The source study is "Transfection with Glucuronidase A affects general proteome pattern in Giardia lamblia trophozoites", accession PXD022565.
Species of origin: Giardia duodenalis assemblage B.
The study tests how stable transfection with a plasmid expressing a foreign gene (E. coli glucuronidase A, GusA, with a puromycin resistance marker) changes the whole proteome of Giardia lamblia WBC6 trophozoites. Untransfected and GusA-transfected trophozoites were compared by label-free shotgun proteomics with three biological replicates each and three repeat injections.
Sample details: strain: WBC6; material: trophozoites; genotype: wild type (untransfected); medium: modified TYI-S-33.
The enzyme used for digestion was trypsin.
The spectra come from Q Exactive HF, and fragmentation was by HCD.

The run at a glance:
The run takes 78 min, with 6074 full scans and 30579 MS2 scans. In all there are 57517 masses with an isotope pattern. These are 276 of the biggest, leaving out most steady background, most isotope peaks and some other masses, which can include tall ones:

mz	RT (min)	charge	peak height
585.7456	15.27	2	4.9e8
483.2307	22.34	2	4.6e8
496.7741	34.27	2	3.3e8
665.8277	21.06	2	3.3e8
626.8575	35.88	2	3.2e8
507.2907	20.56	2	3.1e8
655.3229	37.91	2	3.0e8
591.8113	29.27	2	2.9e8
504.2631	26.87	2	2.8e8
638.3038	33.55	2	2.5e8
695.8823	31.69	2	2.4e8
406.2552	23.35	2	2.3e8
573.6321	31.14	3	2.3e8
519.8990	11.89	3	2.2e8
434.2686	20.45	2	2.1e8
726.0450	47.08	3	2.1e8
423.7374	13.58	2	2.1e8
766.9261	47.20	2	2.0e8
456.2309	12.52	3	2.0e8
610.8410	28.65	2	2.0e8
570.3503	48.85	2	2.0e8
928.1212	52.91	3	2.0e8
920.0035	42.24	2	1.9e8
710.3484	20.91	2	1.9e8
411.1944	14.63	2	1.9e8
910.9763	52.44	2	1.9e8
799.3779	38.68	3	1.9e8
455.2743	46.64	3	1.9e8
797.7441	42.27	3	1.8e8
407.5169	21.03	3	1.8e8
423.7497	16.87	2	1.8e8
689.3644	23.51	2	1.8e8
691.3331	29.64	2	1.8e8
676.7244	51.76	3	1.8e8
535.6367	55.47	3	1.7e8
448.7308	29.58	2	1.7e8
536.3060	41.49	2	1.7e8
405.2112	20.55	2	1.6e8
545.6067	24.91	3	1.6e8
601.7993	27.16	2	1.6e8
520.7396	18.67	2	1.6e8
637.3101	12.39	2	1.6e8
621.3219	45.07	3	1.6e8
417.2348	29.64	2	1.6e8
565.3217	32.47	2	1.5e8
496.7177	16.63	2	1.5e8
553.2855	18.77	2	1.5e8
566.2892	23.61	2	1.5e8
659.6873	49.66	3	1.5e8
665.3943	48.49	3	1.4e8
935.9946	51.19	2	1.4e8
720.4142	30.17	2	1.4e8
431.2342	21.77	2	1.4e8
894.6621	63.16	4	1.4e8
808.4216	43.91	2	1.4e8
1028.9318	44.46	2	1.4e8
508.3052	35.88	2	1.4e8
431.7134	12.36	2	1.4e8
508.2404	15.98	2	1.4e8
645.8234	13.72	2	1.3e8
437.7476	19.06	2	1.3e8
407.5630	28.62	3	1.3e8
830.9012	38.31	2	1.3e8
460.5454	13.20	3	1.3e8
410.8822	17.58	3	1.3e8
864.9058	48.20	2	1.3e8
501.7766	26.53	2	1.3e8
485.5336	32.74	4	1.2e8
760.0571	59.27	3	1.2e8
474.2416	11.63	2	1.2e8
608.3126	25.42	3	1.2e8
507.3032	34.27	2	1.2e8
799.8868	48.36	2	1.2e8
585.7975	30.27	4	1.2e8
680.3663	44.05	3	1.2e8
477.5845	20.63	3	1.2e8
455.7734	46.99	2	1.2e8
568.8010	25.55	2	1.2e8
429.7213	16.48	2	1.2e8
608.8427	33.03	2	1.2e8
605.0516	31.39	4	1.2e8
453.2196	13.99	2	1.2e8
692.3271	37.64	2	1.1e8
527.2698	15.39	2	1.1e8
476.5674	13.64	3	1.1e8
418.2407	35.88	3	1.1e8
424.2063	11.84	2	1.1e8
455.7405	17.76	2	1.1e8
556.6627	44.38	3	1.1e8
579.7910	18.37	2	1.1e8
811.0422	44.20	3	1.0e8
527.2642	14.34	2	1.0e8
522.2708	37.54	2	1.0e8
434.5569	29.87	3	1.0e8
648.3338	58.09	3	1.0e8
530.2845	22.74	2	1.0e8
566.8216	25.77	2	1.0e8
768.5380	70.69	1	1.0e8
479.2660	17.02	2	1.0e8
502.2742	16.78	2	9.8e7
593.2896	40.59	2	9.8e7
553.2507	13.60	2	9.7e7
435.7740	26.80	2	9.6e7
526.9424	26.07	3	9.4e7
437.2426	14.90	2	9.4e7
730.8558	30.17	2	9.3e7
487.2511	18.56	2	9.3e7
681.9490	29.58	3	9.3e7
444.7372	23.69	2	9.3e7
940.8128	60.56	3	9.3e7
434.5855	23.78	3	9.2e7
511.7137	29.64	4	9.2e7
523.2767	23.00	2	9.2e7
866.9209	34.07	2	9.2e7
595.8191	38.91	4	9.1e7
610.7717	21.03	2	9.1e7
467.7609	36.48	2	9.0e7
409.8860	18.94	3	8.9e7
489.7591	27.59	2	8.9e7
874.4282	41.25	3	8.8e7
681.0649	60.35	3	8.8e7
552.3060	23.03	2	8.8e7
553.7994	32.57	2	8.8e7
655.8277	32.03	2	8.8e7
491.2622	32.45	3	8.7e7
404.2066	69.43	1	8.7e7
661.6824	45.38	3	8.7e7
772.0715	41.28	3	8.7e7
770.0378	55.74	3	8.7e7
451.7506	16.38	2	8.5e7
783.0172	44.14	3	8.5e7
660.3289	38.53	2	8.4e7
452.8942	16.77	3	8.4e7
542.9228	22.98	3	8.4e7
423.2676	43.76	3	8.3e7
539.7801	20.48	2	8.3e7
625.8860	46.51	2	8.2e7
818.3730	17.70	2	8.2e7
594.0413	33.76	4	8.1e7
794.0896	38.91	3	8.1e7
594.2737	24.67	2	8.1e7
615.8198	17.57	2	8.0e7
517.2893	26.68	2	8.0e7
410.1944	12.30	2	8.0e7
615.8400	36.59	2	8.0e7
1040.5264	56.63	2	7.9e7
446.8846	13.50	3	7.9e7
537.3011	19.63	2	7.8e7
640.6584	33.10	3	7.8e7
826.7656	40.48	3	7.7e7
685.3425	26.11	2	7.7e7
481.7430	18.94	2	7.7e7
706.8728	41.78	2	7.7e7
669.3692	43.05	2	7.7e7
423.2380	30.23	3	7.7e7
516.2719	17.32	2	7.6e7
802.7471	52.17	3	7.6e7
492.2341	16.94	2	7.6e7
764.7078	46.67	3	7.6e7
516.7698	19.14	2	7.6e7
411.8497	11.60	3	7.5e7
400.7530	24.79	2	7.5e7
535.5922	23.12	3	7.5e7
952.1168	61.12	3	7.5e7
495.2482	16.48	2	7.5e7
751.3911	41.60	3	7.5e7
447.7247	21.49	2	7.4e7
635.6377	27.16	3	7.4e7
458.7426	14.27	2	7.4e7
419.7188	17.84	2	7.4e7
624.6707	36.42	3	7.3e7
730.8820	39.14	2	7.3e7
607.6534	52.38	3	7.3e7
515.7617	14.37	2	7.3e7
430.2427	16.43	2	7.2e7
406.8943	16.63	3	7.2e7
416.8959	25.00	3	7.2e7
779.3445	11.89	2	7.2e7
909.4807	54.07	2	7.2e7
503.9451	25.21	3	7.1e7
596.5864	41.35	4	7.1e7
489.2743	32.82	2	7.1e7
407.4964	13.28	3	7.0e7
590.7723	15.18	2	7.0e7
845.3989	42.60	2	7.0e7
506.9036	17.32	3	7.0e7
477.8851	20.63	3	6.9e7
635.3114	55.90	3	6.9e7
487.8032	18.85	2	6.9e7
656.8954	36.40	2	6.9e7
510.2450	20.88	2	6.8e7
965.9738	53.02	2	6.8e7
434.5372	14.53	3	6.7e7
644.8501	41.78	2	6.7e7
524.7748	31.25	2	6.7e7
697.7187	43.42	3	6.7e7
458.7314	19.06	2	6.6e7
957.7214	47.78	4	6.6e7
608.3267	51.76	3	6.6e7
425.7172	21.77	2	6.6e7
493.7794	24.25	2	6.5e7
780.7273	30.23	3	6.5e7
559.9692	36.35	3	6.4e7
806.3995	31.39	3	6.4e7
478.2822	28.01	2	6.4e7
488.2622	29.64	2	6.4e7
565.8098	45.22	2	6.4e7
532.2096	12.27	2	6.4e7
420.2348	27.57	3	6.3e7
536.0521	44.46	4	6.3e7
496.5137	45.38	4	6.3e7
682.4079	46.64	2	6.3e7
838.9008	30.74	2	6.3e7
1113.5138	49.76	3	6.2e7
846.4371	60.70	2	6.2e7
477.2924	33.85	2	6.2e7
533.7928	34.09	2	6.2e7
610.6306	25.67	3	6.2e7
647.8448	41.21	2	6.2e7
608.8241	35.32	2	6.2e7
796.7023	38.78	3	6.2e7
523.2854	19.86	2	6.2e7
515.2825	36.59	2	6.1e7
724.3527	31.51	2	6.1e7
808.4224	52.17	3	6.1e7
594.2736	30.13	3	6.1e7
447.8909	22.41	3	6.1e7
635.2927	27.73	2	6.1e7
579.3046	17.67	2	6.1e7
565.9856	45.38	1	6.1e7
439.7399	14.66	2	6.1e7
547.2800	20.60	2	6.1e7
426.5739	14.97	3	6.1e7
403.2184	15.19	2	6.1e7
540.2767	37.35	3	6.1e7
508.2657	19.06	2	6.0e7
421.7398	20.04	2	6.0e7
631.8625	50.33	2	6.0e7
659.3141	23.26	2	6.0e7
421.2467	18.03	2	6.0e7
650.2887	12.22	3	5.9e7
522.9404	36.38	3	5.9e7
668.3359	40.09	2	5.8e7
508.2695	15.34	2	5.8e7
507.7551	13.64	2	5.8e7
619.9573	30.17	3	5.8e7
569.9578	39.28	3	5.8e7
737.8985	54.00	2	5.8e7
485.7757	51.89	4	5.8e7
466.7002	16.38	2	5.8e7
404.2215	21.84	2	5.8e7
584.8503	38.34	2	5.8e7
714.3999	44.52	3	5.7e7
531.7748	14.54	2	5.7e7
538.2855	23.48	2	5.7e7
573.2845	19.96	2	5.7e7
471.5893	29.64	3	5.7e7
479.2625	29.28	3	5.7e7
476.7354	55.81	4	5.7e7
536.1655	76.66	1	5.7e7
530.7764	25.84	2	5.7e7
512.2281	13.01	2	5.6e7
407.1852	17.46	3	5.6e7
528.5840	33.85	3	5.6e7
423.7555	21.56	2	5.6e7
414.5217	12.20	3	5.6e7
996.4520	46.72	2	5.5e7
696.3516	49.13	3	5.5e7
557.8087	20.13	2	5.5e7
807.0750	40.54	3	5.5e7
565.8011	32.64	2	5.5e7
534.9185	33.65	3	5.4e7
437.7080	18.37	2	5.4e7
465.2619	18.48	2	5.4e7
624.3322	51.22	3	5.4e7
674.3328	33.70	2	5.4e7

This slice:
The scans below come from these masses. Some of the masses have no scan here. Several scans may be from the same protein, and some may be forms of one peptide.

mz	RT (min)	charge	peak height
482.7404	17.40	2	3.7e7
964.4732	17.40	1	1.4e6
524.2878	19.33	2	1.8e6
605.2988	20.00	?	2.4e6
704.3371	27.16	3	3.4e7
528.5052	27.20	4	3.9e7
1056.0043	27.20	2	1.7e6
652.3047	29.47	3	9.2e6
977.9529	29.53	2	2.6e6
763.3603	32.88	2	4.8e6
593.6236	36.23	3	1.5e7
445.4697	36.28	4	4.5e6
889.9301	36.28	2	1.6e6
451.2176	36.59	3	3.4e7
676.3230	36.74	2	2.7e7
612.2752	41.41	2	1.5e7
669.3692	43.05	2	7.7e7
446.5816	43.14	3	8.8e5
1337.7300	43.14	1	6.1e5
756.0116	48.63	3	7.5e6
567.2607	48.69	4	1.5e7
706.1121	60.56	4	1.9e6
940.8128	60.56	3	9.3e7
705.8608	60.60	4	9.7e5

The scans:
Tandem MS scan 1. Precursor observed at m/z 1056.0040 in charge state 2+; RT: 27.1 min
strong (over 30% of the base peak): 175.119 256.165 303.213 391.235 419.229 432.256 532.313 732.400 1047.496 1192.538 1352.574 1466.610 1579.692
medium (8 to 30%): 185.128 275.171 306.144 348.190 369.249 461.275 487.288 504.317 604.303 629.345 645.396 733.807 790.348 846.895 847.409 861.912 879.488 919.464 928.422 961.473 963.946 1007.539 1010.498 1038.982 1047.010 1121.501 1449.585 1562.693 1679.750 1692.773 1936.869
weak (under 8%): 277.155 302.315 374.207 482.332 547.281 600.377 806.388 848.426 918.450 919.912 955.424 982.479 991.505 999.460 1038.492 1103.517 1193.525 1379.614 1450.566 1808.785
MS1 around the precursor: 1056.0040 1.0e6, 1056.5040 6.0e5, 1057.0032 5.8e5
Annotation: y1+ = 175.119, y2+ = 303.213, y3+ = 432.256, y4+ = 547.281, y5+ = 604.303, y6+ = 732.400, y8+ = 961.473, y9+ = 1121.501, y10+ = 1192.538, y11+ = 1352.574, y12+ = 1466.610, y12++ = 733.807, y13+ = 1579.692, y13++ = 790.348, y14+ = 1692.773, y14++ = 846.895, y15++ = 928.422, y16++ = 963.946, y17++ = 999.460, b2+ = 185.128, b3+ = 256.165, b4+ = 419.229, b5+ = 532.313, b6+ = 645.396, b8+ = 919.464, b12+ = 1379.614, b15+ = 1679.750, b16+ = 1808.785, b17+ = 1936.869, y12-NH3+ = 1449.585, y15-NH3++ = 919.912, y16-NH3++ = 955.424, a4+ = 391.235, a5+ = 504.317, parent-NH3++ = 1047.496, int YL = 277.155, int AAY = 306.144, int AYL = 348.190, int AYLI = 461.275
Likeliest peptide: LAAYLINC(cam)AC(cam)NDKGDEKR
Confidence in the match: 0.99

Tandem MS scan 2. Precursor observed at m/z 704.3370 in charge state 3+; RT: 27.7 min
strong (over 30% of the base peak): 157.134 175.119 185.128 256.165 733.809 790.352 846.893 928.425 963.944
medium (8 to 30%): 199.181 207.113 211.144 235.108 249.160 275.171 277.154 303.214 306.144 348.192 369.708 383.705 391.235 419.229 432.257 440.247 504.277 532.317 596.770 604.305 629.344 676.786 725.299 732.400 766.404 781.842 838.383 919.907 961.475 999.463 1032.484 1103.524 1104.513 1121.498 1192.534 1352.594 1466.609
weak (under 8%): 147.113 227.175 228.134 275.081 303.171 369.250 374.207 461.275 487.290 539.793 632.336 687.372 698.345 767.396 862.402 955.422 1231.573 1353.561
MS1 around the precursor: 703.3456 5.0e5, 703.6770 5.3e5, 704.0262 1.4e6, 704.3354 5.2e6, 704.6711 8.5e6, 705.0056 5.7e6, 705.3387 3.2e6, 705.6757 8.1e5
Same neutral mass as scan 1, at another charge. Shared peaks include that scan's y10+, y12+, y12++, y13++, y14++, y15++, y16++ and y17++.
Annotation: y1+ = 175.119, y2+ = 303.214, y3+ = 432.257, y5+ = 604.305, y6+ = 732.400, y8+ = 961.475, y9+ = 1121.498, y10+ = 1192.534, y10++ = 596.770, y11++ = 676.786, y12+ = 1466.609, y12++ = 733.809, y13++ = 790.352, y14++ = 846.893, y15++ = 928.425, y16++ = 963.944, y17++ = 999.463, b2+ = 185.128, b3+ = 256.165, b4+ = 419.229, b5+ = 532.317, y12-NH3++ = 725.299, y13-NH3++ = 781.842, y14-NH3++ = 838.383, y15-NH3++ = 919.907, y16-NH3++ = 955.422, a2+ = 157.134, a4+ = 391.235, int LI-CO = 199.181, int AY-CO = 207.113, int LI = 227.175, int IN = 228.134, int AY = 235.108, int YL-CO = 249.160, int NC(cam) = 275.081, int YL = 277.154, int AAY = 306.144, int AYL = 348.192, int AYLI = 461.275
Likeliest peptide: LAAYLINC(cam)AC(cam)NDKGDEKR
Confidence in the match: 0.99

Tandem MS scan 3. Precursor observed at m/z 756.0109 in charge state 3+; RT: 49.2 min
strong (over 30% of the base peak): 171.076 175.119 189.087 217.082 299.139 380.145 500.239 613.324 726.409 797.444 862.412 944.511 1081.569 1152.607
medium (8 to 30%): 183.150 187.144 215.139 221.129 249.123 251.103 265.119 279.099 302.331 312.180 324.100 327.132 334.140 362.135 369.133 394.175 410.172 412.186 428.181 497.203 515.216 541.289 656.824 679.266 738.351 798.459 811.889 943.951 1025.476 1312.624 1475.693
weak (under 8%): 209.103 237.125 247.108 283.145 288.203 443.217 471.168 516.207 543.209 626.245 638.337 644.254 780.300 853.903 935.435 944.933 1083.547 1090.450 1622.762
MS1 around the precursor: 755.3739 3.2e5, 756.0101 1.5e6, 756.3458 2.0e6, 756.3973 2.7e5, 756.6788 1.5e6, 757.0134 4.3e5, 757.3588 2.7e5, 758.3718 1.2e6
Annotation: y1+ = 175.119, y2+ = 312.180, y3+ = 443.217, y4+ = 500.239, y5+ = 613.324, y6+ = 726.409, y7+ = 797.444, y8+ = 944.511, y9+ = 1081.569, y9++ = 541.289, y10+ = 1152.607, y11++ = 656.824, y12+ = 1475.693, y12++ = 738.351, y13+ = 1622.762, y13++ = 811.889, y14++ = 862.412, y15++ = 943.951, y16++ = 1025.476, b2+ = 217.082, b3+ = 380.145, b4+ = 543.209, b5+ = 644.254, y14-NH3++ = 853.903, y15-NH3++ = 935.435, b3-H2O+ = 362.135, b5-H2O+ = 626.245, a2+ = 189.087, a4+ = 515.216, int AH = 209.103, int TF-CO = 221.129, int YT-CO = 237.125, int YT-H2O = 247.108, int TF = 249.123, int DY-CO = 251.103, int YT = 265.119, int DY = 279.099, int YY-CO = 299.139, int YC(cam) = 324.100, int YY = 327.132, int C(cam)AH = 369.133, int YTF-H2O = 394.175, int YYT-H2O = 410.172, int YTF = 412.186, int YYT = 428.181, int FYC(cam) = 471.168
Likeliest peptide: TDYYTFYC(cam)AHFALLGMHR
Confidence in the match: 0.99

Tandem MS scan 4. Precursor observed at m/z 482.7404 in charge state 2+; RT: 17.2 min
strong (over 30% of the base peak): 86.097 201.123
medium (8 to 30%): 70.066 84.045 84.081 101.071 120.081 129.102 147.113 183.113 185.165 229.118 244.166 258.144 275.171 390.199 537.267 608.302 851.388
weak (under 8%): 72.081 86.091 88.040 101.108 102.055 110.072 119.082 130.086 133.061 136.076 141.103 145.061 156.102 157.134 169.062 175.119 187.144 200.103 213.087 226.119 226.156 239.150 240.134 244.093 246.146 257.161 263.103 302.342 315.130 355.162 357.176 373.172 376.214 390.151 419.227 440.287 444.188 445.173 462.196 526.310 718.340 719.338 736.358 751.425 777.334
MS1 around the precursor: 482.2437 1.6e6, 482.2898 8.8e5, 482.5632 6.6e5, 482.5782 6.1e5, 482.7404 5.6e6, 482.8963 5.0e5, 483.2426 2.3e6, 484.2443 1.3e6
Annotation: y1+ = 147.113, y2+ = 275.171, y3+ = 390.199, y4+ = 537.267, y5+ = 608.302, y6+ = 736.358, y7+ = 851.388, b2+ = 229.118, b3+ = 357.176, y1-H2O+ = 129.102, y1-NH3+ = 130.086, y2-H2O+ = 257.161, y2-NH3+ = 258.144, y3-NH3+ = 373.172, y6-NH3+ = 719.338, a2+ = 201.123, int QA = 200.103, int DQ = 244.093, int FD = 263.103, int DQA = 315.130, int DQAF = 462.196, imm(Q-NH3) = 84.045, imm(K-NH3) = 84.081, imm(L/I) = 86.097, imm(D) = 88.040, imm(Q) = 101.071, imm(K) = 101.108, imm(F) = 120.081
Likeliest peptide: LDQAFDQK
Confidence in the match: 0.99

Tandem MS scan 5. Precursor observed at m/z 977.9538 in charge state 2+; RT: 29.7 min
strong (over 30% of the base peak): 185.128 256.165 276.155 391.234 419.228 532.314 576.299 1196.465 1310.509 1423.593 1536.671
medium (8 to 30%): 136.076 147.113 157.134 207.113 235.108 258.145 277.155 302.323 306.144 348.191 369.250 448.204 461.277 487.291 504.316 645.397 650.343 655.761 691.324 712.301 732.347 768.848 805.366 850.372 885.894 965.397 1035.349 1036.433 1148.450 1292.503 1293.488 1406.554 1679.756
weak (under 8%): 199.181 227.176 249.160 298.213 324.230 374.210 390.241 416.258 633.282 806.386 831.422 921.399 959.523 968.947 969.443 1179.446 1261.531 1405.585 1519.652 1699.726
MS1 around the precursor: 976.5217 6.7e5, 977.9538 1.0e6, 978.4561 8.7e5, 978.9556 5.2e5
Relative to scan 2, this peptide measures about 156.10 Da lighter. Recurring here: scan 2's b2+, b3+, b4+ and b5+. Shifted by that mass: that scan's y2+ to 147.113 (y1+ here), y3+ to 276.155 (y2+ here), y5+ to 448.204 (y4+ here), y6+ to 576.299 (y5+ here), y8+ to 805.366 (y7+ here).
Annotation: y1+ = 147.113, y2+ = 276.155, y4+ = 448.204, y5+ = 576.299, y6+ = 691.324, y7+ = 805.366, y8+ = 965.397, y9+ = 1036.433, y10+ = 1196.465, y11+ = 1310.509, y11++ = 655.761, y12+ = 1423.593, y12++ = 712.301, y13+ = 1536.671, y13++ = 768.848, y14+ = 1699.726, y14++ = 850.372, y15++ = 885.894, b2+ = 185.128, b3+ = 256.165, b4+ = 419.228, b5+ = 532.314, b6+ = 645.397, b15+ = 1679.756, y2-H2O+ = 258.145, y10-NH3+ = 1179.446, y11-H2O+ = 1292.503, y11-NH3+ = 1293.488, y12-H2O+ = 1405.585, y12-NH3+ = 1406.554, y13-NH3+ = 1519.652, a2+ = 157.134, a4+ = 391.234, a5+ = 504.316, parent-H2O++ = 968.947, parent-NH3++ = 969.443, int LI-CO = 199.181, int AY-CO = 207.113, int LI = 227.176, int AY = 235.108, int YL-CO = 249.160, int YL = 277.155, int AAY = 306.144, int AYL = 348.191, int YLI = 390.241, int AYLI = 461.277, imm(Y) = 136.076
Likeliest peptide: LAAYLINC(cam)AC(cam)NDKGDEK
Confidence in the match: 0.99

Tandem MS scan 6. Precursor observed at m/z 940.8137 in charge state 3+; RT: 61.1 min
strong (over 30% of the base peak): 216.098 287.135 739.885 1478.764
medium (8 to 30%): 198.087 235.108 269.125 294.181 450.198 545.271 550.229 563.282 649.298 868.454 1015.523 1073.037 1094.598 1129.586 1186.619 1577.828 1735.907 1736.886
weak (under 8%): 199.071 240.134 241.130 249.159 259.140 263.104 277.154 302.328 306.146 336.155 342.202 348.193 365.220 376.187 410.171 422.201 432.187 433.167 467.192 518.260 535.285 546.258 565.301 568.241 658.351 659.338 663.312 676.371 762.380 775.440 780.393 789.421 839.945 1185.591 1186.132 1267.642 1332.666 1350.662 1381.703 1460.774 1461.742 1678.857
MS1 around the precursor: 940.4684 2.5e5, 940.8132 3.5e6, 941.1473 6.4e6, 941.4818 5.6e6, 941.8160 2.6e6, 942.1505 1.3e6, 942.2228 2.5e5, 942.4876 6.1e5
Annotation: y2+ = 294.181, y3+ = 365.220, y5+ = 565.301, y7+ = 775.440, y9+ = 1094.598, y12+ = 1381.703, y13+ = 1478.764, y13++ = 739.885, y14+ = 1577.828, y14++ = 789.421, y15++ = 839.945, y16+ = 1735.907, y16++ = 868.454, y18++ = 1015.523, y19++ = 1073.037, y20++ = 1129.586, y21++ = 1186.132, y22++ = 1267.642, b2+ = 216.098, b3+ = 287.135, b4+ = 450.198, b5+ = 563.282, b6+ = 676.371, y2-NH3+ = 277.154, y3-NH3+ = 348.193, y13-NH3+ = 1461.742, b2-H2O+ = 198.087, b2-NH3+ = 199.071, b3-H2O+ = 269.125, b4-H2O+ = 432.187, b4-NH3+ = 433.167, b5-H2O+ = 545.271, b5-NH3+ = 546.258, b6-H2O+ = 658.351, b6-NH3+ = 659.338, a3+ = 259.140, a4+ = 422.201, a5+ = 535.285, int AY = 235.108, int DF = 263.104, int FGT = 306.146, int TAY = 336.155, int LID = 342.202, int IDF = 376.187, int DFF = 410.171, int DFFG = 467.192
Likeliest peptide: NTAYLIDFFGTVPSAEYRPIAEAFK
Confidence in the match: 0.99

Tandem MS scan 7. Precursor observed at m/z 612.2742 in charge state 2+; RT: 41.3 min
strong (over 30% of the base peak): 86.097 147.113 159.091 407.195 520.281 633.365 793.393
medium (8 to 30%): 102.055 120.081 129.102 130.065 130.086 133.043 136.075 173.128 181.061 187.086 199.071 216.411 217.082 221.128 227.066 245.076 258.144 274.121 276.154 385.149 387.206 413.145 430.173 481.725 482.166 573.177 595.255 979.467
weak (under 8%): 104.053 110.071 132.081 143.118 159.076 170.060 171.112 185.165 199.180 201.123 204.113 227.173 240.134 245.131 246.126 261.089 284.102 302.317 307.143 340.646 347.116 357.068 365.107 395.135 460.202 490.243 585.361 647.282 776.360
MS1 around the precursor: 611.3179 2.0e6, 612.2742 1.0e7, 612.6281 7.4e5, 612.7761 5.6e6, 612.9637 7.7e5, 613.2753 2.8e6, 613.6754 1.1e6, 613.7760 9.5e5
Annotation: y1+ = 147.113, y2+ = 276.154, y3+ = 407.195, y4+ = 520.281, y5+ = 633.365, y6+ = 793.393, y7+ = 979.467, y7++ = 490.243, b2+ = 245.076, y1-H2O+ = 129.102, y1-NH3+ = 130.086, y2-H2O+ = 258.144, y6-NH3+ = 776.360, y7-NH3++ = 481.725, b2-H2O+ = 227.066, b3-H2O+ = 413.145, b4-H2O+ = 573.177, a1+ = 102.055, a2+ = 217.082, int LL-CO = 199.180, int LL = 227.173, int LM = 245.131, int C(cam)L-CO = 246.126, int ME = 261.089, int C(cam)L = 274.121, int WC(cam) = 347.116, int C(cam)LL = 387.206, int WC(cam)L = 460.202, imm(L/I) = 86.097, imm(M) = 104.053, imm(C(cam)) = 133.043, imm(W) = 159.091
Likeliest peptide: EDWC(cam)LLMEK
Confidence in the match: 0.99

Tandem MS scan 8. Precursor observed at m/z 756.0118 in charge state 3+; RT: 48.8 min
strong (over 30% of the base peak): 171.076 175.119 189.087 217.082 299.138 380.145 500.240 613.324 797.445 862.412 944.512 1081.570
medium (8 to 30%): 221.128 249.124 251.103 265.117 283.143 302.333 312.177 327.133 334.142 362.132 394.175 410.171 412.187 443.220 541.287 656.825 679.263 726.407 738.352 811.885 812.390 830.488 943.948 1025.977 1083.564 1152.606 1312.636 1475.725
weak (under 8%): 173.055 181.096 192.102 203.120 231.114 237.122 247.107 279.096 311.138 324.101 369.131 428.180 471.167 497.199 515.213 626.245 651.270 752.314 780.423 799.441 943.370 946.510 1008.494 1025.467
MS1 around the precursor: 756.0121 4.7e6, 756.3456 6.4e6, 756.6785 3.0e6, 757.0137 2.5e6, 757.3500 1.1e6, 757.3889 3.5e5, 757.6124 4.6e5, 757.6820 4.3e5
The same precursor as scan 3 and at about the same time. Shared peaks include that scan's y9++, y10+, y11++, y12++, y13++, y14++, y15++ and y16++.
Annotation: y1+ = 175.119, y2+ = 312.177, y3+ = 443.220, y4+ = 500.240, y5+ = 613.324, y6+ = 726.407, y7+ = 797.445, y8+ = 944.512, y9+ = 1081.570, y9++ = 541.287, y10+ = 1152.606, y11+ = 1312.636, y11++ = 656.825, y12++ = 738.352, y13++ = 811.885, y14++ = 862.412, y15++ = 943.948, y16++ = 1025.467, b2+ = 217.082, b3+ = 380.145, y7-NH3+ = 780.423, b3-H2O+ = 362.132, b5-H2O+ = 626.245, a2+ = 189.087, int TF-CO = 221.128, int TF-H2O = 231.114, int YT-CO = 237.122, int YT-H2O = 247.107, int TF = 249.124, int DY-CO = 251.103, int YT = 265.117, int DY = 279.096, int FY-CO = 283.143, int YY-CO = 299.138, int FY = 311.138, int YC(cam) = 324.101, int YY = 327.133, int C(cam)AH = 369.131, int YTF-H2O = 394.175, int YYT-H2O = 410.171, int YTF = 412.187, int YYT = 428.180, int FYC(cam) = 471.167, y13++ M+1 = 812.390, y16++ M+1 = 1025.977
Likeliest peptide: TDYYTFYC(cam)AHFALLGMHR
Confidence in the match: 0.99

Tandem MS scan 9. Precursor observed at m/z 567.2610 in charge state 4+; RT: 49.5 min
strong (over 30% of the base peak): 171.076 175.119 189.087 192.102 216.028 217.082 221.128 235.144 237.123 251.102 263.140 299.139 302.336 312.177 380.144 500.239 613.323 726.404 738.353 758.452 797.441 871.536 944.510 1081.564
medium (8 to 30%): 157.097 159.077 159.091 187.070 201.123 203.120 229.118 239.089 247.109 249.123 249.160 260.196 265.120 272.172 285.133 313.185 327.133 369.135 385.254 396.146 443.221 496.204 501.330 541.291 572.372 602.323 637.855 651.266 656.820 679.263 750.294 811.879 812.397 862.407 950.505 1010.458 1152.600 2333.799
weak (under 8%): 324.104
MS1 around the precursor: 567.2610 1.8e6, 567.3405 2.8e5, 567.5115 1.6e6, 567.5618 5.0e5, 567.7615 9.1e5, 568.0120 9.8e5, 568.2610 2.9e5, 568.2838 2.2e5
Same neutral mass as scan 8, at another charge. Shared peaks include that scan's y8+, y9+, y9++, y10+, y11++, y12++, y13++ and y14++.
Annotation: y1+ = 175.119, y2+ = 312.177, y3+ = 443.221, y4+ = 500.239, y5+ = 613.323, y6+ = 726.404, y7+ = 797.441, y8+ = 944.510, y9+ = 1081.564, y9++ = 541.291, y10+ = 1152.600, y11++ = 656.820, y12++ = 738.353, y13++ = 811.879, y14++ = 862.407, b2+ = 217.082, b3+ = 380.144, a2+ = 189.087, int TF-CO = 221.128, int TF = 249.123, int HF = 285.133, int YY-CO = 299.139, int YY = 327.133, int C(cam)AH = 369.135
Likeliest peptide: TDYYTFYC(cam)AHFALLGMHR
Confidence in the match: 0.99

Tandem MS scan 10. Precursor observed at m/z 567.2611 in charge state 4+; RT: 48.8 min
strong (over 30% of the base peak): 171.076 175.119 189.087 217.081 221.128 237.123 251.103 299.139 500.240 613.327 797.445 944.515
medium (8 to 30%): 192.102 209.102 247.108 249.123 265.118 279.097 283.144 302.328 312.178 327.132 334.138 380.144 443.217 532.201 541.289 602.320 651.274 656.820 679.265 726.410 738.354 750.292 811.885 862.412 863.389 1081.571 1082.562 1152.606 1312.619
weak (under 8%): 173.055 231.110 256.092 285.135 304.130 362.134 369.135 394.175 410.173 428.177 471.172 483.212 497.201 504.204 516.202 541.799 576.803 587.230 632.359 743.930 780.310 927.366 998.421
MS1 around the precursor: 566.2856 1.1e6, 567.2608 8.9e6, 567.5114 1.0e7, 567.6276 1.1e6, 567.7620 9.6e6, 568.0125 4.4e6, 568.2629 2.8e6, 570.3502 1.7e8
Same precursor as scan 9. Shared peaks include scan 9's y8+, y9+, y9++, y10+, y11++, y12++, y13++ and y14++.
Annotation: y1+ = 175.119, y2+ = 312.178, y3+ = 443.217, y4+ = 500.240, y5+ = 613.327, y6+ = 726.410, y7+ = 797.445, y8+ = 944.515, y9+ = 1081.571, y9++ = 541.289, y10+ = 1152.606, y10++ = 576.803, y11++ = 656.820, y12++ = 738.354, y13++ = 811.885, y14++ = 862.412, b2+ = 217.081, b3+ = 380.144, y4-NH3+ = 483.212, b3-H2O+ = 362.134, a2+ = 189.087, int AH = 209.102, int TF-CO = 221.128, int TF-H2O = 231.110, int YT-CO = 237.123, int YT-H2O = 247.108, int TF = 249.123, int DY-CO = 251.103, int YT = 265.118, int DY = 279.097, int HF = 285.135, int YY-CO = 299.139, int YY = 327.132, int C(cam)AH = 369.135, int YYT-H2O = 410.173, int YYT = 428.177, int FYC(cam) = 471.172, int C(cam)AHF = 516.202
Likeliest peptide: TDYYTFYC(cam)AHFALLGMHR
Confidence in the match: 0.99

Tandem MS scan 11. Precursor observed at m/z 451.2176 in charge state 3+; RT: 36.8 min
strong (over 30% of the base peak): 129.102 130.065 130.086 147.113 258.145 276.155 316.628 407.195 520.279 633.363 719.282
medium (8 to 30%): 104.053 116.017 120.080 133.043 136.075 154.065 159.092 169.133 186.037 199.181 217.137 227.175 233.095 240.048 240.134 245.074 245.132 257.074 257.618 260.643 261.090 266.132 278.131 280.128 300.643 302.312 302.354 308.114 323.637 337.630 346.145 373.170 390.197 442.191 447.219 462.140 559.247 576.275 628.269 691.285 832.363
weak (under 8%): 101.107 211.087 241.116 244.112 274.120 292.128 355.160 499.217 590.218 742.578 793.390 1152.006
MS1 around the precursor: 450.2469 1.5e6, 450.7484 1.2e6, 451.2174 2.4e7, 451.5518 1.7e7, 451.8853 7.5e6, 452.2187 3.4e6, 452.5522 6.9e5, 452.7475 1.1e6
Relative to scan 7, the neutral mass is about 128.10 Da heavier. Recurring here: scan 7's y1+, y2+, y3+, y4+, y5+ and y6+. Shifted by that mass: that scan's b2+ to 373.170 (b3+ here).
Annotation: y1+ = 147.113, y2+ = 276.155, y3+ = 407.195, y4+ = 520.279, y4++ = 260.643, y5+ = 633.363, y6+ = 793.390, b2+ = 258.145, b3+ = 373.170, b4+ = 559.247, b4++ = 280.128, b5+ = 719.282, b6+ = 832.363, y1-H2O+ = 129.102, y1-NH3+ = 130.086, b2-H2O+ = 240.134, b2-NH3+ = 241.116, b3-H2O+ = 355.160, a1+ = 101.107, a5+ = 691.285, int LL-CO = 199.181, int LM-CO = 217.137, int LL = 227.175, int ME-CO = 233.095, int ED = 245.074, int LM = 245.132, int ME = 261.090, int C(cam)L = 274.120, int DWC(cam) = 462.140, imm(M) = 104.053, imm(C(cam)) = 133.043, imm(W) = 159.092
Likeliest peptide: KEDWC(cam)LLMEK
Confidence in the match: 0.99

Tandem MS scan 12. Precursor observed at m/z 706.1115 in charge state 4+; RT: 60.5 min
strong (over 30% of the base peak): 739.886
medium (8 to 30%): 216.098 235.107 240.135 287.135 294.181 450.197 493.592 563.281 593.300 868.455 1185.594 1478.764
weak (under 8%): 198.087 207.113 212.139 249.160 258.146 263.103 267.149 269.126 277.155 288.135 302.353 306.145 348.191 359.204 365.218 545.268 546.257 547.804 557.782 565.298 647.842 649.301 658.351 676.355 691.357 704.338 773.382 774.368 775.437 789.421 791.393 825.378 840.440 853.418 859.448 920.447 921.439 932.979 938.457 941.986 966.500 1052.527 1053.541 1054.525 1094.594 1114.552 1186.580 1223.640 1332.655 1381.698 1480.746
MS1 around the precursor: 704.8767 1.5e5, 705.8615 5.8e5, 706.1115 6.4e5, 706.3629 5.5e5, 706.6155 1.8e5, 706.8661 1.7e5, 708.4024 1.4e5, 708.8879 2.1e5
Annotation: y2+ = 294.181, y3+ = 365.218, y5+ = 565.298, y7+ = 775.437, y9+ = 1094.594, y9++ = 547.804, y10+ = 1223.640, y11++ = 647.842, y12+ = 1381.698, y12++ = 691.357, y13+ = 1478.764, y13++ = 739.886, y13+++ = 493.592, y14++ = 789.421, y16++ = 868.455, y17++ = 941.986, b2+ = 216.098, b3+ = 287.135, b4+ = 450.197, b5+ = 563.281, b7+ = 791.393, b8+ = 938.457, y2-NH3+ = 277.155, y3-NH3+ = 348.191, y16-H2O++ = 859.448, y17-H2O++ = 932.979, b2-H2O+ = 198.087, b3-H2O+ = 269.126, b5-H2O+ = 545.268, b5-NH3+ = 546.257, b6-H2O+ = 658.351, b7-H2O+ = 773.382, b7-NH3+ = 774.368, b8-H2O+ = 920.447, b8-NH3+ = 921.439, int AY-CO = 207.113, int AY = 235.107, int GTV-H2O = 240.135, int GTV = 258.146, int DF = 263.103, int FGT-H2O = 288.135, int FGT = 306.145, int PSAEYR = 704.338
Likeliest peptide: NTAYLIDFFGTVPSAEYRPIAEAFK isolated at M+1
Confidence in the match: 0.99

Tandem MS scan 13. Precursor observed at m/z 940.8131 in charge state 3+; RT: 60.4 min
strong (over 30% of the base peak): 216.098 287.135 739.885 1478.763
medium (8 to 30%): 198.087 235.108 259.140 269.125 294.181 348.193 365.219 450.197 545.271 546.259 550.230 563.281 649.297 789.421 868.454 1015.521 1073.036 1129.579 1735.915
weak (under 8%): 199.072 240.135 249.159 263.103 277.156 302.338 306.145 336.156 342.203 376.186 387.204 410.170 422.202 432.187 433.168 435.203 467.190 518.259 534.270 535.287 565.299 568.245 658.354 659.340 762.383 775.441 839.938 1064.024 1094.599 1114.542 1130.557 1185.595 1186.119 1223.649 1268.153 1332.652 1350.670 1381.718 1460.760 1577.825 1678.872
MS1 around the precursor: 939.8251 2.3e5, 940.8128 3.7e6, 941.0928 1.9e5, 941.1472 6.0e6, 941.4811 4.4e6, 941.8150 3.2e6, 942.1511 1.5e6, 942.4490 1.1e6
Same precursor as scan 6. Recurring here: scan 6's y14++, y15++, y16+, y16++, y18++, y19++, y20++ and y21++.
Annotation: y2+ = 294.181, y3+ = 365.219, y5+ = 565.299, y7+ = 775.441, y9+ = 1094.599, y10+ = 1223.649, y12+ = 1381.718, y13+ = 1478.763, y13++ = 739.885, y14+ = 1577.825, y14++ = 789.421, y15+ = 1678.872, y15++ = 839.938, y16+ = 1735.915, y16++ = 868.454, y18++ = 1015.521, y19++ = 1073.036, y20++ = 1129.579, y21++ = 1186.119, b2+ = 216.098, b3+ = 287.135, b4+ = 450.197, b5+ = 563.281, y2-NH3+ = 277.156, y3-NH3+ = 348.193, y13-H2O+ = 1460.760, y19-H2O++ = 1064.024, b2-H2O+ = 198.087, b2-NH3+ = 199.072, b3-H2O+ = 269.125, b4-H2O+ = 432.187, b4-NH3+ = 433.168, b5-H2O+ = 545.271, b5-NH3+ = 546.259, b6-H2O+ = 658.354, b6-NH3+ = 659.340, a3+ = 259.140, a4+ = 422.202, a5+ = 535.287, int AY = 235.108, int DF = 263.103, int FGT = 306.145, int TAY = 336.156, int LID = 342.203, int IDF = 376.186, int DFF = 410.170, int DFFG = 467.190
Likeliest peptide: NTAYLIDFFGTVPSAEYRPIAEAFK
Confidence in the match: 0.99

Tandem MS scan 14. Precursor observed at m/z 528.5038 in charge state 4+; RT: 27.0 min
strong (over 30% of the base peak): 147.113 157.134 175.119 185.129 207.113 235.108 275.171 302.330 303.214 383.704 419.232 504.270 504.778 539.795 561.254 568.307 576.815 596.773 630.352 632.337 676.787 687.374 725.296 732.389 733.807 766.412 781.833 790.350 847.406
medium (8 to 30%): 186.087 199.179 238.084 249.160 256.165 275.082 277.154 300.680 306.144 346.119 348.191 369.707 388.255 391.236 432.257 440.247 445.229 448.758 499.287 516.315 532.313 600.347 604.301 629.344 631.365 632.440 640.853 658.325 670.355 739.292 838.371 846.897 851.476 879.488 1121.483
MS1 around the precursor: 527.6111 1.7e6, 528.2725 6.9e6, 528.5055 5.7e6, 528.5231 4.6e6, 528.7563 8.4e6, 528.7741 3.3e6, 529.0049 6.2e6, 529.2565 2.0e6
Same neutral mass as scan 2, in a different charge state. Shared peaks include scan 2's y2+, y3+, y5+, y10++, y11++, y12++, y13++ and y14++.
Annotation: y1+ = 175.119, y2+ = 303.214, y3+ = 432.257, y5+ = 604.301, y9++ = 561.254, y10++ = 596.773, y11++ = 676.787, y12++ = 733.807, y13++ = 790.350, y14++ = 846.897, b2+ = 185.129, b3+ = 256.165, b4+ = 419.232, b5+ = 532.313, y12-NH3++ = 725.296, y13-NH3++ = 781.833, a2+ = 157.134, a4+ = 391.236, int AAY = 306.144, int NC(cam)A = 346.119, int AYL = 348.191, y14++ M+1 = 847.406
Likeliest peptide: LAAYLINC(cam)AC(cam)NDKGDEKR
Confidence in the match: 0.99

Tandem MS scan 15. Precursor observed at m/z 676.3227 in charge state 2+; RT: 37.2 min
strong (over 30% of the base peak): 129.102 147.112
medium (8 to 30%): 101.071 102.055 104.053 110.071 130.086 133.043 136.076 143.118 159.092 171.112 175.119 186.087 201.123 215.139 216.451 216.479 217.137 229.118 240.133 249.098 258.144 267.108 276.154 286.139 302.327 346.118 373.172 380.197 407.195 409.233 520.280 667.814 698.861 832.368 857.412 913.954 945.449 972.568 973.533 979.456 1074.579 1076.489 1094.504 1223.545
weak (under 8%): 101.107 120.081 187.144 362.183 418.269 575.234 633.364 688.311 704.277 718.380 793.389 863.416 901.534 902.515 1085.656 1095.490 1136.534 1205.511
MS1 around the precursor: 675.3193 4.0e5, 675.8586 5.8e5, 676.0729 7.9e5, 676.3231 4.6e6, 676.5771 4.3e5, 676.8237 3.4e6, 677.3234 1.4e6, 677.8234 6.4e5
The same neutral mass as scan 11, in a different charge state and at about the same time. Shared peaks include scan 11's b3+, b6+, y1+, y2+, y3+, y4+, y5+ and y6+.
Annotation: y1+ = 147.112, y2+ = 276.154, y3+ = 407.195, y4+ = 520.280, y5+ = 633.364, y6+ = 793.389, y8+ = 1094.504, y9+ = 1223.545, b2+ = 258.144, b3+ = 373.172, b6+ = 832.368, b7+ = 945.449, b8+ = 1076.489, y1-H2O+ = 129.102, y1-NH3+ = 130.086, b2-H2O+ = 240.133, a1+ = 101.107, parent-NH3++ = 667.814, imm(E) = 102.055, imm(M) = 104.053, imm(C(cam)) = 133.043, imm(W) = 159.092
Likeliest peptide: KEDWC(cam)LLMEK
Confidence in the match: 0.99

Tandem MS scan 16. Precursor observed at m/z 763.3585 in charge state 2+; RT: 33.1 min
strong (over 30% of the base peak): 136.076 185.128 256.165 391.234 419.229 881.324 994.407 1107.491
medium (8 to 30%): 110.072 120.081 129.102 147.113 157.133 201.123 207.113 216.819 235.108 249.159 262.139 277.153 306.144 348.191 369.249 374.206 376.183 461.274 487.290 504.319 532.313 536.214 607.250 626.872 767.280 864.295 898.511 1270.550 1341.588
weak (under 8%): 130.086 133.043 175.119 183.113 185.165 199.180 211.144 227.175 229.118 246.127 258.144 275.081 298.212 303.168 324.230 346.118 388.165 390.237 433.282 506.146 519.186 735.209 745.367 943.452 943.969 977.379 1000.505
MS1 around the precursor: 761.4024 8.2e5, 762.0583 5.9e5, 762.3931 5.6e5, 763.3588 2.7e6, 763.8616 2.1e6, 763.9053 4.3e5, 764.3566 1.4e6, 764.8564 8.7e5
Compared with scan 5, this peptide measures about 429.19 Da lighter. Shared peaks include scan 5's b2+, b3+, b4+, b5+ and y1+. Moved by the same mass: scan 5's y6+ to 262.139 (y2+ here), y7+ to 376.183 (y3+ here), y8+ to 536.214 (y4+ here), y9+ to 607.250 (y5+ here), y10+ to 767.280 (y6+ here).
Annotation: y1+ = 147.113, y2+ = 262.139, y3+ = 376.183, y4+ = 536.214, y5+ = 607.250, y6+ = 767.280, y7+ = 881.324, y8+ = 994.407, y9+ = 1107.491, y10+ = 1270.550, y11+ = 1341.588, b2+ = 185.128, b3+ = 256.165, b4+ = 419.229, b5+ = 532.313, y1-H2O+ = 129.102, y1-NH3+ = 130.086, y4-NH3+ = 519.186, y7-NH3+ = 864.295, y8-NH3+ = 977.379, a2+ = 157.133, a4+ = 391.234, a5+ = 504.319, int LI-CO = 199.180, int AY-CO = 207.113, int LI = 227.175, int AY = 235.108, int YL-CO = 249.159, int NC(cam) = 275.081, int YL = 277.153, int AAY = 306.144, int NC(cam)A = 346.118, int AYL = 348.191, int INC(cam) = 388.165, int YLI = 390.237, int AYLI = 461.274, int NC(cam)AC(cam) = 506.146, imm(C(cam)) = 133.043, imm(Y) = 136.076
Likeliest peptide: LAAYLINC(cam)AC(cam)NDK
Confidence in the match: 0.99

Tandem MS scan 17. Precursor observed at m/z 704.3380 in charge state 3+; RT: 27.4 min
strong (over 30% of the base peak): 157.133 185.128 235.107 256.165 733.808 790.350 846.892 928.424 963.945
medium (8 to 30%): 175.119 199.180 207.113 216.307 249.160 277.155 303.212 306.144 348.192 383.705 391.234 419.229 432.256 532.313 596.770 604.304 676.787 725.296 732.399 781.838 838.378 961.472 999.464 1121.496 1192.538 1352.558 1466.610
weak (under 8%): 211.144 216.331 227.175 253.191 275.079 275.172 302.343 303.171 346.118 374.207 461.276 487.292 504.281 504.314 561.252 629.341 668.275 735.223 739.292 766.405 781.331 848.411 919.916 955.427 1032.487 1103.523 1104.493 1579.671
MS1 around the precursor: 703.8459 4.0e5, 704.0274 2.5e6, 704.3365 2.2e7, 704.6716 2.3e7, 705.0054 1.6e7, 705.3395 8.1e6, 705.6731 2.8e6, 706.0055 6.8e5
The same neutral mass as scan 1, at another charge and at about the same time. Shared peaks include that scan's y11+, y12+, y12++, y13++, y14++, y15++, y16++ and y17++.
Annotation: y1+ = 175.119, y2+ = 303.212, y3+ = 432.256, y5+ = 604.304, y6+ = 732.399, y8+ = 961.472, y9+ = 1121.496, y9++ = 561.252, y10+ = 1192.538, y10++ = 596.770, y11+ = 1352.558, y11++ = 676.787, y12+ = 1466.610, y12++ = 733.808, y13++ = 790.350, y14++ = 846.892, y15++ = 928.424, y16++ = 963.945, y17++ = 999.464, b2+ = 185.128, b3+ = 256.165, b4+ = 419.229, b5+ = 532.313, y11-NH3++ = 668.275, y12-NH3++ = 725.296, y13-NH3++ = 781.838, y14-NH3++ = 838.378, y15-NH3++ = 919.916, y16-NH3++ = 955.427, a2+ = 157.133, a4+ = 391.234, a5+ = 504.314, int LI-CO = 199.180, int AY-CO = 207.113, int LI = 227.175, int AY = 235.107, int YL-CO = 249.160, int NC(cam) = 275.079, int YL = 277.155, int AAY = 306.144, int NC(cam)A = 346.118, int AYL = 348.192, int AYLI = 461.276, int YLIN = 504.281
Likeliest peptide: LAAYLINC(cam)AC(cam)NDKGDEKR
Confidence in the match: 0.99

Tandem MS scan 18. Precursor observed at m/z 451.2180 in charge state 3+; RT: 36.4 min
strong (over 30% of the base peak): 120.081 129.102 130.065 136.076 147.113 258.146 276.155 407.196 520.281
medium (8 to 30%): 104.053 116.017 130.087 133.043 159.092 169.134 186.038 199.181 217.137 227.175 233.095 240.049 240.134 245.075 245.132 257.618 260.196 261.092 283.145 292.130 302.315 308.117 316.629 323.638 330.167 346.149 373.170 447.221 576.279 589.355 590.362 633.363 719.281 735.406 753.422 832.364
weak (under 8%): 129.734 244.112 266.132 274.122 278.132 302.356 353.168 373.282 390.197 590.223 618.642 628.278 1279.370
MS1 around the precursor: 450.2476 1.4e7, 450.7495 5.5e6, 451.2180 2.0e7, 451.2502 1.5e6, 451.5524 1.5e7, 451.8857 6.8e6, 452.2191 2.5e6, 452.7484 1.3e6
The same precursor as scan 11 and at about the same time. Recurring here: scan 11's b3+, b5+, b6+, y1+, y2+, y3+, y4+ and y5+.
Annotation: y1+ = 147.113, y2+ = 276.155, y3+ = 407.196, y4+ = 520.281, y5+ = 633.363, b2+ = 258.146, b3+ = 373.170, b5+ = 719.281, b6+ = 832.364, y1-H2O+ = 129.102, y1-NH3+ = 130.087, b2-H2O+ = 240.134, imm(M) = 104.053, imm(C(cam)) = 133.043, imm(W) = 159.092
Likeliest peptide: KEDWC(cam)LLMEK
Confidence in the match: 0.99

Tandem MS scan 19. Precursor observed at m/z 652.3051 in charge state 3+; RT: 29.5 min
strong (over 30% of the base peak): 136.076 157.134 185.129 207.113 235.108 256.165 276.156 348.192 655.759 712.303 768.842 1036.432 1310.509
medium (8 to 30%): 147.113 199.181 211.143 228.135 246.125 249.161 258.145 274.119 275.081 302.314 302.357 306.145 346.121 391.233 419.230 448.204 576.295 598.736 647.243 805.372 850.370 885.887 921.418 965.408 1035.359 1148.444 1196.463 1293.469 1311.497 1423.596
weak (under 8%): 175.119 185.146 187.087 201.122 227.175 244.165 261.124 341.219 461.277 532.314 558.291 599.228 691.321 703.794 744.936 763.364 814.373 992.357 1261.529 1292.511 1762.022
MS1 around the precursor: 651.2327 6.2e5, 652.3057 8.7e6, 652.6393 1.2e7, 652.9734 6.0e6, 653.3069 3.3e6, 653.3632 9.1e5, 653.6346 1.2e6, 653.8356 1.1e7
Same neutral mass as scan 5, at another charge and at about the same time. The peaks in common include that scan's y10+, y11+, y11++, y12+, y12++, y13++, y14++ and y15++.
Annotation: y1+ = 147.113, y2+ = 276.156, y4+ = 448.204, y5+ = 576.295, y6+ = 691.321, y7+ = 805.372, y8+ = 965.408, y9+ = 1036.432, y10+ = 1196.463, y10++ = 598.736, y11+ = 1310.509, y11++ = 655.759, y12+ = 1423.596, y12++ = 712.303, y13++ = 768.842, y14++ = 850.370, y15++ = 885.887, y16++ = 921.418, b2+ = 185.129, b3+ = 256.165, b4+ = 419.230, b5+ = 532.314, y2-H2O+ = 258.145, y3-H2O++ = 187.087, y5-H2O+ = 558.291, y11-H2O+ = 1292.511, y11-NH3+ = 1293.469, y11-NH3++ = 647.243, y12-NH3++ = 703.794, a2+ = 157.134, a4+ = 391.233, int LI-CO = 199.181, int AY-CO = 207.113, int LI = 227.175, int IN = 228.135, int AY = 235.108, int NC(cam) = 275.081, int AAY = 306.145, int LIN = 341.219, int NC(cam)A = 346.121, int AYL = 348.192, int AYLI = 461.277, imm(Y) = 136.076
Likeliest peptide: LAAYLINC(cam)AC(cam)NDKGDEK
Confidence in the match: 0.99

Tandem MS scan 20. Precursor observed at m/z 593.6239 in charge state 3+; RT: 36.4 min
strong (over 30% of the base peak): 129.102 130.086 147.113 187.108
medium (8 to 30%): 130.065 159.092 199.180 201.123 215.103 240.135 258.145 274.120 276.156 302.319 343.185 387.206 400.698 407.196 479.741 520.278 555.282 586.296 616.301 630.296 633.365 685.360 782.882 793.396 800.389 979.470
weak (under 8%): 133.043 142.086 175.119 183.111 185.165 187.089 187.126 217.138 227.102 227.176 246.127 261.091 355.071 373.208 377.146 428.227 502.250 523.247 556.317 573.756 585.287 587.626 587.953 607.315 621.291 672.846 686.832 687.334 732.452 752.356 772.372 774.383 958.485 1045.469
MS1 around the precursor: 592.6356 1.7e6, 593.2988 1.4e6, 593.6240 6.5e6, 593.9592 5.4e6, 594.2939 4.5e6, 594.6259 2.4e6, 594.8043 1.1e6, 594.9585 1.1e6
Relative to scan 18, this peptide measures about 427.22 Da heavier. Shared peaks include that scan's y1+, y2+, y3+, y4+ and y5+. Shifted by that mass: scan 18's b2+ to 685.360 (b6+ here), b3+ to 800.389 (b7+ here).
Annotation: y1+ = 147.113, y2+ = 276.156, y3+ = 407.196, y4+ = 520.278, y5+ = 633.365, y6+ = 793.396, y7+ = 979.470, y12++ = 782.882, y13+++ = 555.282, b2+ = 215.103, b4+ = 428.227, b5+ = 556.317, b6+ = 685.360, b6++ = 343.185, b7+ = 800.389, b7++ = 400.698, b9++ = 573.756, b10++ = 630.296, b11++ = 686.832, b12++ = 752.356, y1-H2O+ = 129.102, y1-NH3+ = 130.086, y2-H2O+ = 258.145, b10-H2O++ = 621.291, a2+ = 187.108, parent-H2O+++ = 587.626, parent-NH3+++ = 587.953, int LL-CO = 199.180, int LL = 227.176, int C(cam)L-CO = 246.127, int ME = 261.091, int C(cam)L = 274.120, int C(cam)LL = 387.206, imm(C(cam)) = 133.043, imm(W) = 159.092, b11++ M+1 = 687.334
Likeliest peptide: DVGRKEDWC(cam)LLMEK
Confidence in the match: 0.99

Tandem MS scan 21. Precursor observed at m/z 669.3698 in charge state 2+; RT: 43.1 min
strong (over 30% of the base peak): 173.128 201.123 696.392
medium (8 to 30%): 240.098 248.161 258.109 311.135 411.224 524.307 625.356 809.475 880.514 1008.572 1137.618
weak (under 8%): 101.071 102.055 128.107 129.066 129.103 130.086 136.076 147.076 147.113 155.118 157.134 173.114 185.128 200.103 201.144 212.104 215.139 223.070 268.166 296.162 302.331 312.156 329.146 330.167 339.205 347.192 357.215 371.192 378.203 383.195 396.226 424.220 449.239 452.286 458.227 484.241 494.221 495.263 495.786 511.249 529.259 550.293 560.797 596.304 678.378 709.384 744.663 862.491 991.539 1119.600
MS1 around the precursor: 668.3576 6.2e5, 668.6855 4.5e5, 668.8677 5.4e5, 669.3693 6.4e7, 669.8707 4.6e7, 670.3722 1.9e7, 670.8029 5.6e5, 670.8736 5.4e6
Annotation: y1+ = 147.113, y2+ = 248.161, y3+ = 411.224, y4+ = 524.307, y5+ = 625.356, y6+ = 696.392, y7+ = 809.475, y8+ = 880.514, y9+ = 1008.572, y10+ = 1137.618, b2+ = 201.123, b3+ = 330.167, b4+ = 458.227, b5+ = 529.259, y1-H2O+ = 129.103, y1-NH3+ = 130.086, y6-H2O+ = 678.378, y9-NH3+ = 991.539, y9-H2O++ = 495.786, y10-H2O+ = 1119.600, y10-NH3++ = 560.797, b3-H2O+ = 312.156, b5-H2O+ = 511.249, a2+ = 173.128, int AI-CO = 157.134, int AI = 185.128, int QA = 200.103, int TI = 215.139, int EQ-H2O = 240.098, int EQ = 258.109, int EQA-H2O = 311.135, int EQA = 329.146, int AIAT = 357.215, int IEQ = 371.192, int TIY = 378.203, int ATIY = 449.239, imm(Q) = 101.071, imm(E) = 102.055, imm(Y) = 136.076
Likeliest peptide: SIEQAIATIYTK
Confidence in the match: 0.99

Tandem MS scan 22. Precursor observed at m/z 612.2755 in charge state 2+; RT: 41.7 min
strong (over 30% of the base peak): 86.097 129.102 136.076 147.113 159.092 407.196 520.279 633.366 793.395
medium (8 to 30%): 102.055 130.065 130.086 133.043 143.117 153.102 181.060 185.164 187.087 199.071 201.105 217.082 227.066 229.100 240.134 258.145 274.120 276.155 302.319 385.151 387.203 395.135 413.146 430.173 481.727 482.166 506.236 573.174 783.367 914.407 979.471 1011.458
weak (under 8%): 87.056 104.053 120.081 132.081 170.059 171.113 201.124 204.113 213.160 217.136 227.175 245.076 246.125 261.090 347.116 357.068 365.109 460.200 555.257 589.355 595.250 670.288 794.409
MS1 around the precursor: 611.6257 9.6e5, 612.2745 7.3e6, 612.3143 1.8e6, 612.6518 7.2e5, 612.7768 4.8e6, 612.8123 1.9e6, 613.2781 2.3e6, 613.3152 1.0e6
The same precursor as scan 7 and at about the same time. Recurring here: scan 7's b2+, y1+, y2+, y3+, y4+, y5+, y6+ and y7+.
Annotation: y1+ = 147.113, y2+ = 276.155, y3+ = 407.196, y4+ = 520.279, y5+ = 633.366, y6+ = 793.395, y7+ = 979.471, b2+ = 245.076, y1-H2O+ = 129.102, y1-NH3+ = 130.086, y2-H2O+ = 258.145, y7-NH3++ = 481.727, b2-H2O+ = 227.066, b3-H2O+ = 413.146, b4-H2O+ = 573.174, a1+ = 102.055, a2+ = 217.082, int LL = 227.175, int C(cam)L-CO = 246.125, int ME = 261.090, int C(cam)L = 274.120, int WC(cam) = 347.116, int C(cam)LL = 387.203, int WC(cam)L = 460.200, imm(L/I) = 86.097, imm(M) = 104.053, imm(C(cam)) = 133.043, imm(W) = 159.092
Likeliest peptide: EDWC(cam)LLMEK
Confidence in the match: 0.99

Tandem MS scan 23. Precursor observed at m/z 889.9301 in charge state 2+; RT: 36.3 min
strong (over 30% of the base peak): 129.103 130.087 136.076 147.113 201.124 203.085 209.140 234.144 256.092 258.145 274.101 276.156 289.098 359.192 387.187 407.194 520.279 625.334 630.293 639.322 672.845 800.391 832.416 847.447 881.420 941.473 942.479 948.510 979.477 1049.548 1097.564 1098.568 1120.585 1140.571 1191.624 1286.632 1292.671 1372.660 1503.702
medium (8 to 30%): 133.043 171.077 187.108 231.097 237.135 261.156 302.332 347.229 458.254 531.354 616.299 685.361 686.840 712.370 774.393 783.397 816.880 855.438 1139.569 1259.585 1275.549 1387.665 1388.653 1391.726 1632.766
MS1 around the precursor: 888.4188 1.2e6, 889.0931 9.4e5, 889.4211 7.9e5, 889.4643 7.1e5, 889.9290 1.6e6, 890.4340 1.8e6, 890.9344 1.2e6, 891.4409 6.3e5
The same neutral mass as scan 20, at another charge and at about the same time. The peaks in common include that scan's b7+, b10++, b11++, y1+, y2+, y3+, y4+ and y7+.
Annotation: y1+ = 147.113, y2+ = 276.156, y3+ = 407.194, y4+ = 520.279, y7+ = 979.477, y13++ = 832.416, b6+ = 685.361, b7+ = 800.391, b10+ = 1259.585, b10++ = 630.293, b11+ = 1372.660, b11++ = 686.840, b12+ = 1503.702, b13+ = 1632.766, b13++ = 816.880, y1-H2O+ = 129.103, y1-NH3+ = 130.087, y2-H2O+ = 258.145, a2+ = 187.108, parent-NH3++ = 881.420, imm(C(cam)) = 133.043
Likeliest peptide: DVGRKEDWC(cam)LLMEK
Confidence in the match: 0.99
Probably mixed in: AMTSTGMGVSAASPAFYK (2+, m/z 888.92): b2+ = 203.085, y5+ = 625.334, y6+ = 712.370, y9+ = 941.473, y11+ = 1097.564

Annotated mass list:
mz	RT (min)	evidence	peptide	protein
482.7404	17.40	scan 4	LDQAFDQK	Putative annexin repeat protein (A0A132NQN7)
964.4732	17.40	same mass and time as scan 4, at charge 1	LDQAFDQK	Putative annexin repeat protein (A0A132NQN7)
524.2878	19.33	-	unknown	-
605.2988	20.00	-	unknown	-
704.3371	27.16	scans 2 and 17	LAAYLINC(cam)AC(cam)NDKGDEKR	Putative annexin repeat protein (A0A132NQN7)
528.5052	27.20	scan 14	LAAYLINC(cam)AC(cam)NDKGDEKR	Putative annexin repeat protein (A0A132NQN7)
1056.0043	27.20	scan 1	LAAYLINC(cam)AC(cam)NDKGDEKR	Putative annexin repeat protein (A0A132NQN7)
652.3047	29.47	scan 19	LAAYLINC(cam)AC(cam)NDKGDEK	Putative annexin repeat protein (A0A132NQN7)
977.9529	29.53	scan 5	LAAYLINC(cam)AC(cam)NDKGDEK	Putative annexin repeat protein (A0A132NQN7)
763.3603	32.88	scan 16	LAAYLINC(cam)AC(cam)NDK	Putative annexin repeat protein (A0A132NQN7)
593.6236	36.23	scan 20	DVGRKEDWC(cam)LLMEK	Putative annexin repeat protein (A0A132NQN7)
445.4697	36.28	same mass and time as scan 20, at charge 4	DVGRKEDWC(cam)LLMEK	Putative annexin repeat protein (A0A132NQN7)
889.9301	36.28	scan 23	DVGRKEDWC(cam)LLMEK	Putative annexin repeat protein (A0A132NQN7)
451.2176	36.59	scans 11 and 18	KEDWC(cam)LLMEK	Putative annexin repeat protein (A0A132NQN7)
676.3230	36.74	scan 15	KEDWC(cam)LLMEK	Putative annexin repeat protein (A0A132NQN7)
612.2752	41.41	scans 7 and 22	EDWC(cam)LLMEK	Putative annexin repeat protein (A0A132NQN7)
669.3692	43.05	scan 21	SIEQAIATIYTK	Putative annexin repeat protein (A0A132NQN7)
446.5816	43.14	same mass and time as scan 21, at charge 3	SIEQAIATIYTK	Putative annexin repeat protein (A0A132NQN7)
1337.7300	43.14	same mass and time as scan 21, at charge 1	SIEQAIATIYTK	Putative annexin repeat protein (A0A132NQN7)
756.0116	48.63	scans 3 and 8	TDYYTFYC(cam)AHFALLGMHR	Putative annexin repeat protein (A0A132NQN7)
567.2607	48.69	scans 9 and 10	TDYYTFYC(cam)AHFALLGMHR	Putative annexin repeat protein (A0A132NQN7)
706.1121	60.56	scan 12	NTAYLIDFFGTVPSAEYRPIAEAFK isolated at M+1	Putative annexin repeat protein (A0A132NQN7)
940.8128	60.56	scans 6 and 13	NTAYLIDFFGTVPSAEYRPIAEAFK	Putative annexin repeat protein (A0A132NQN7)
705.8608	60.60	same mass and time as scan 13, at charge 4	NTAYLIDFFGTVPSAEYRPIAEAFK	Putative annexin repeat protein (A0A132NQN7)

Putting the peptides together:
- Scans 1, 2, 3, 4, 5, 6, 7, 8, 9, 10, 11, 12, 13, 14, 15, 16, 17, 18, 19, 20, 21, 22 and 23: 10 peptides of Putative annexin repeat protein (QR46_3708, A0A132NQN7). These scans cover residues 144-157, 177-209 and 215-262 of its 310 residues.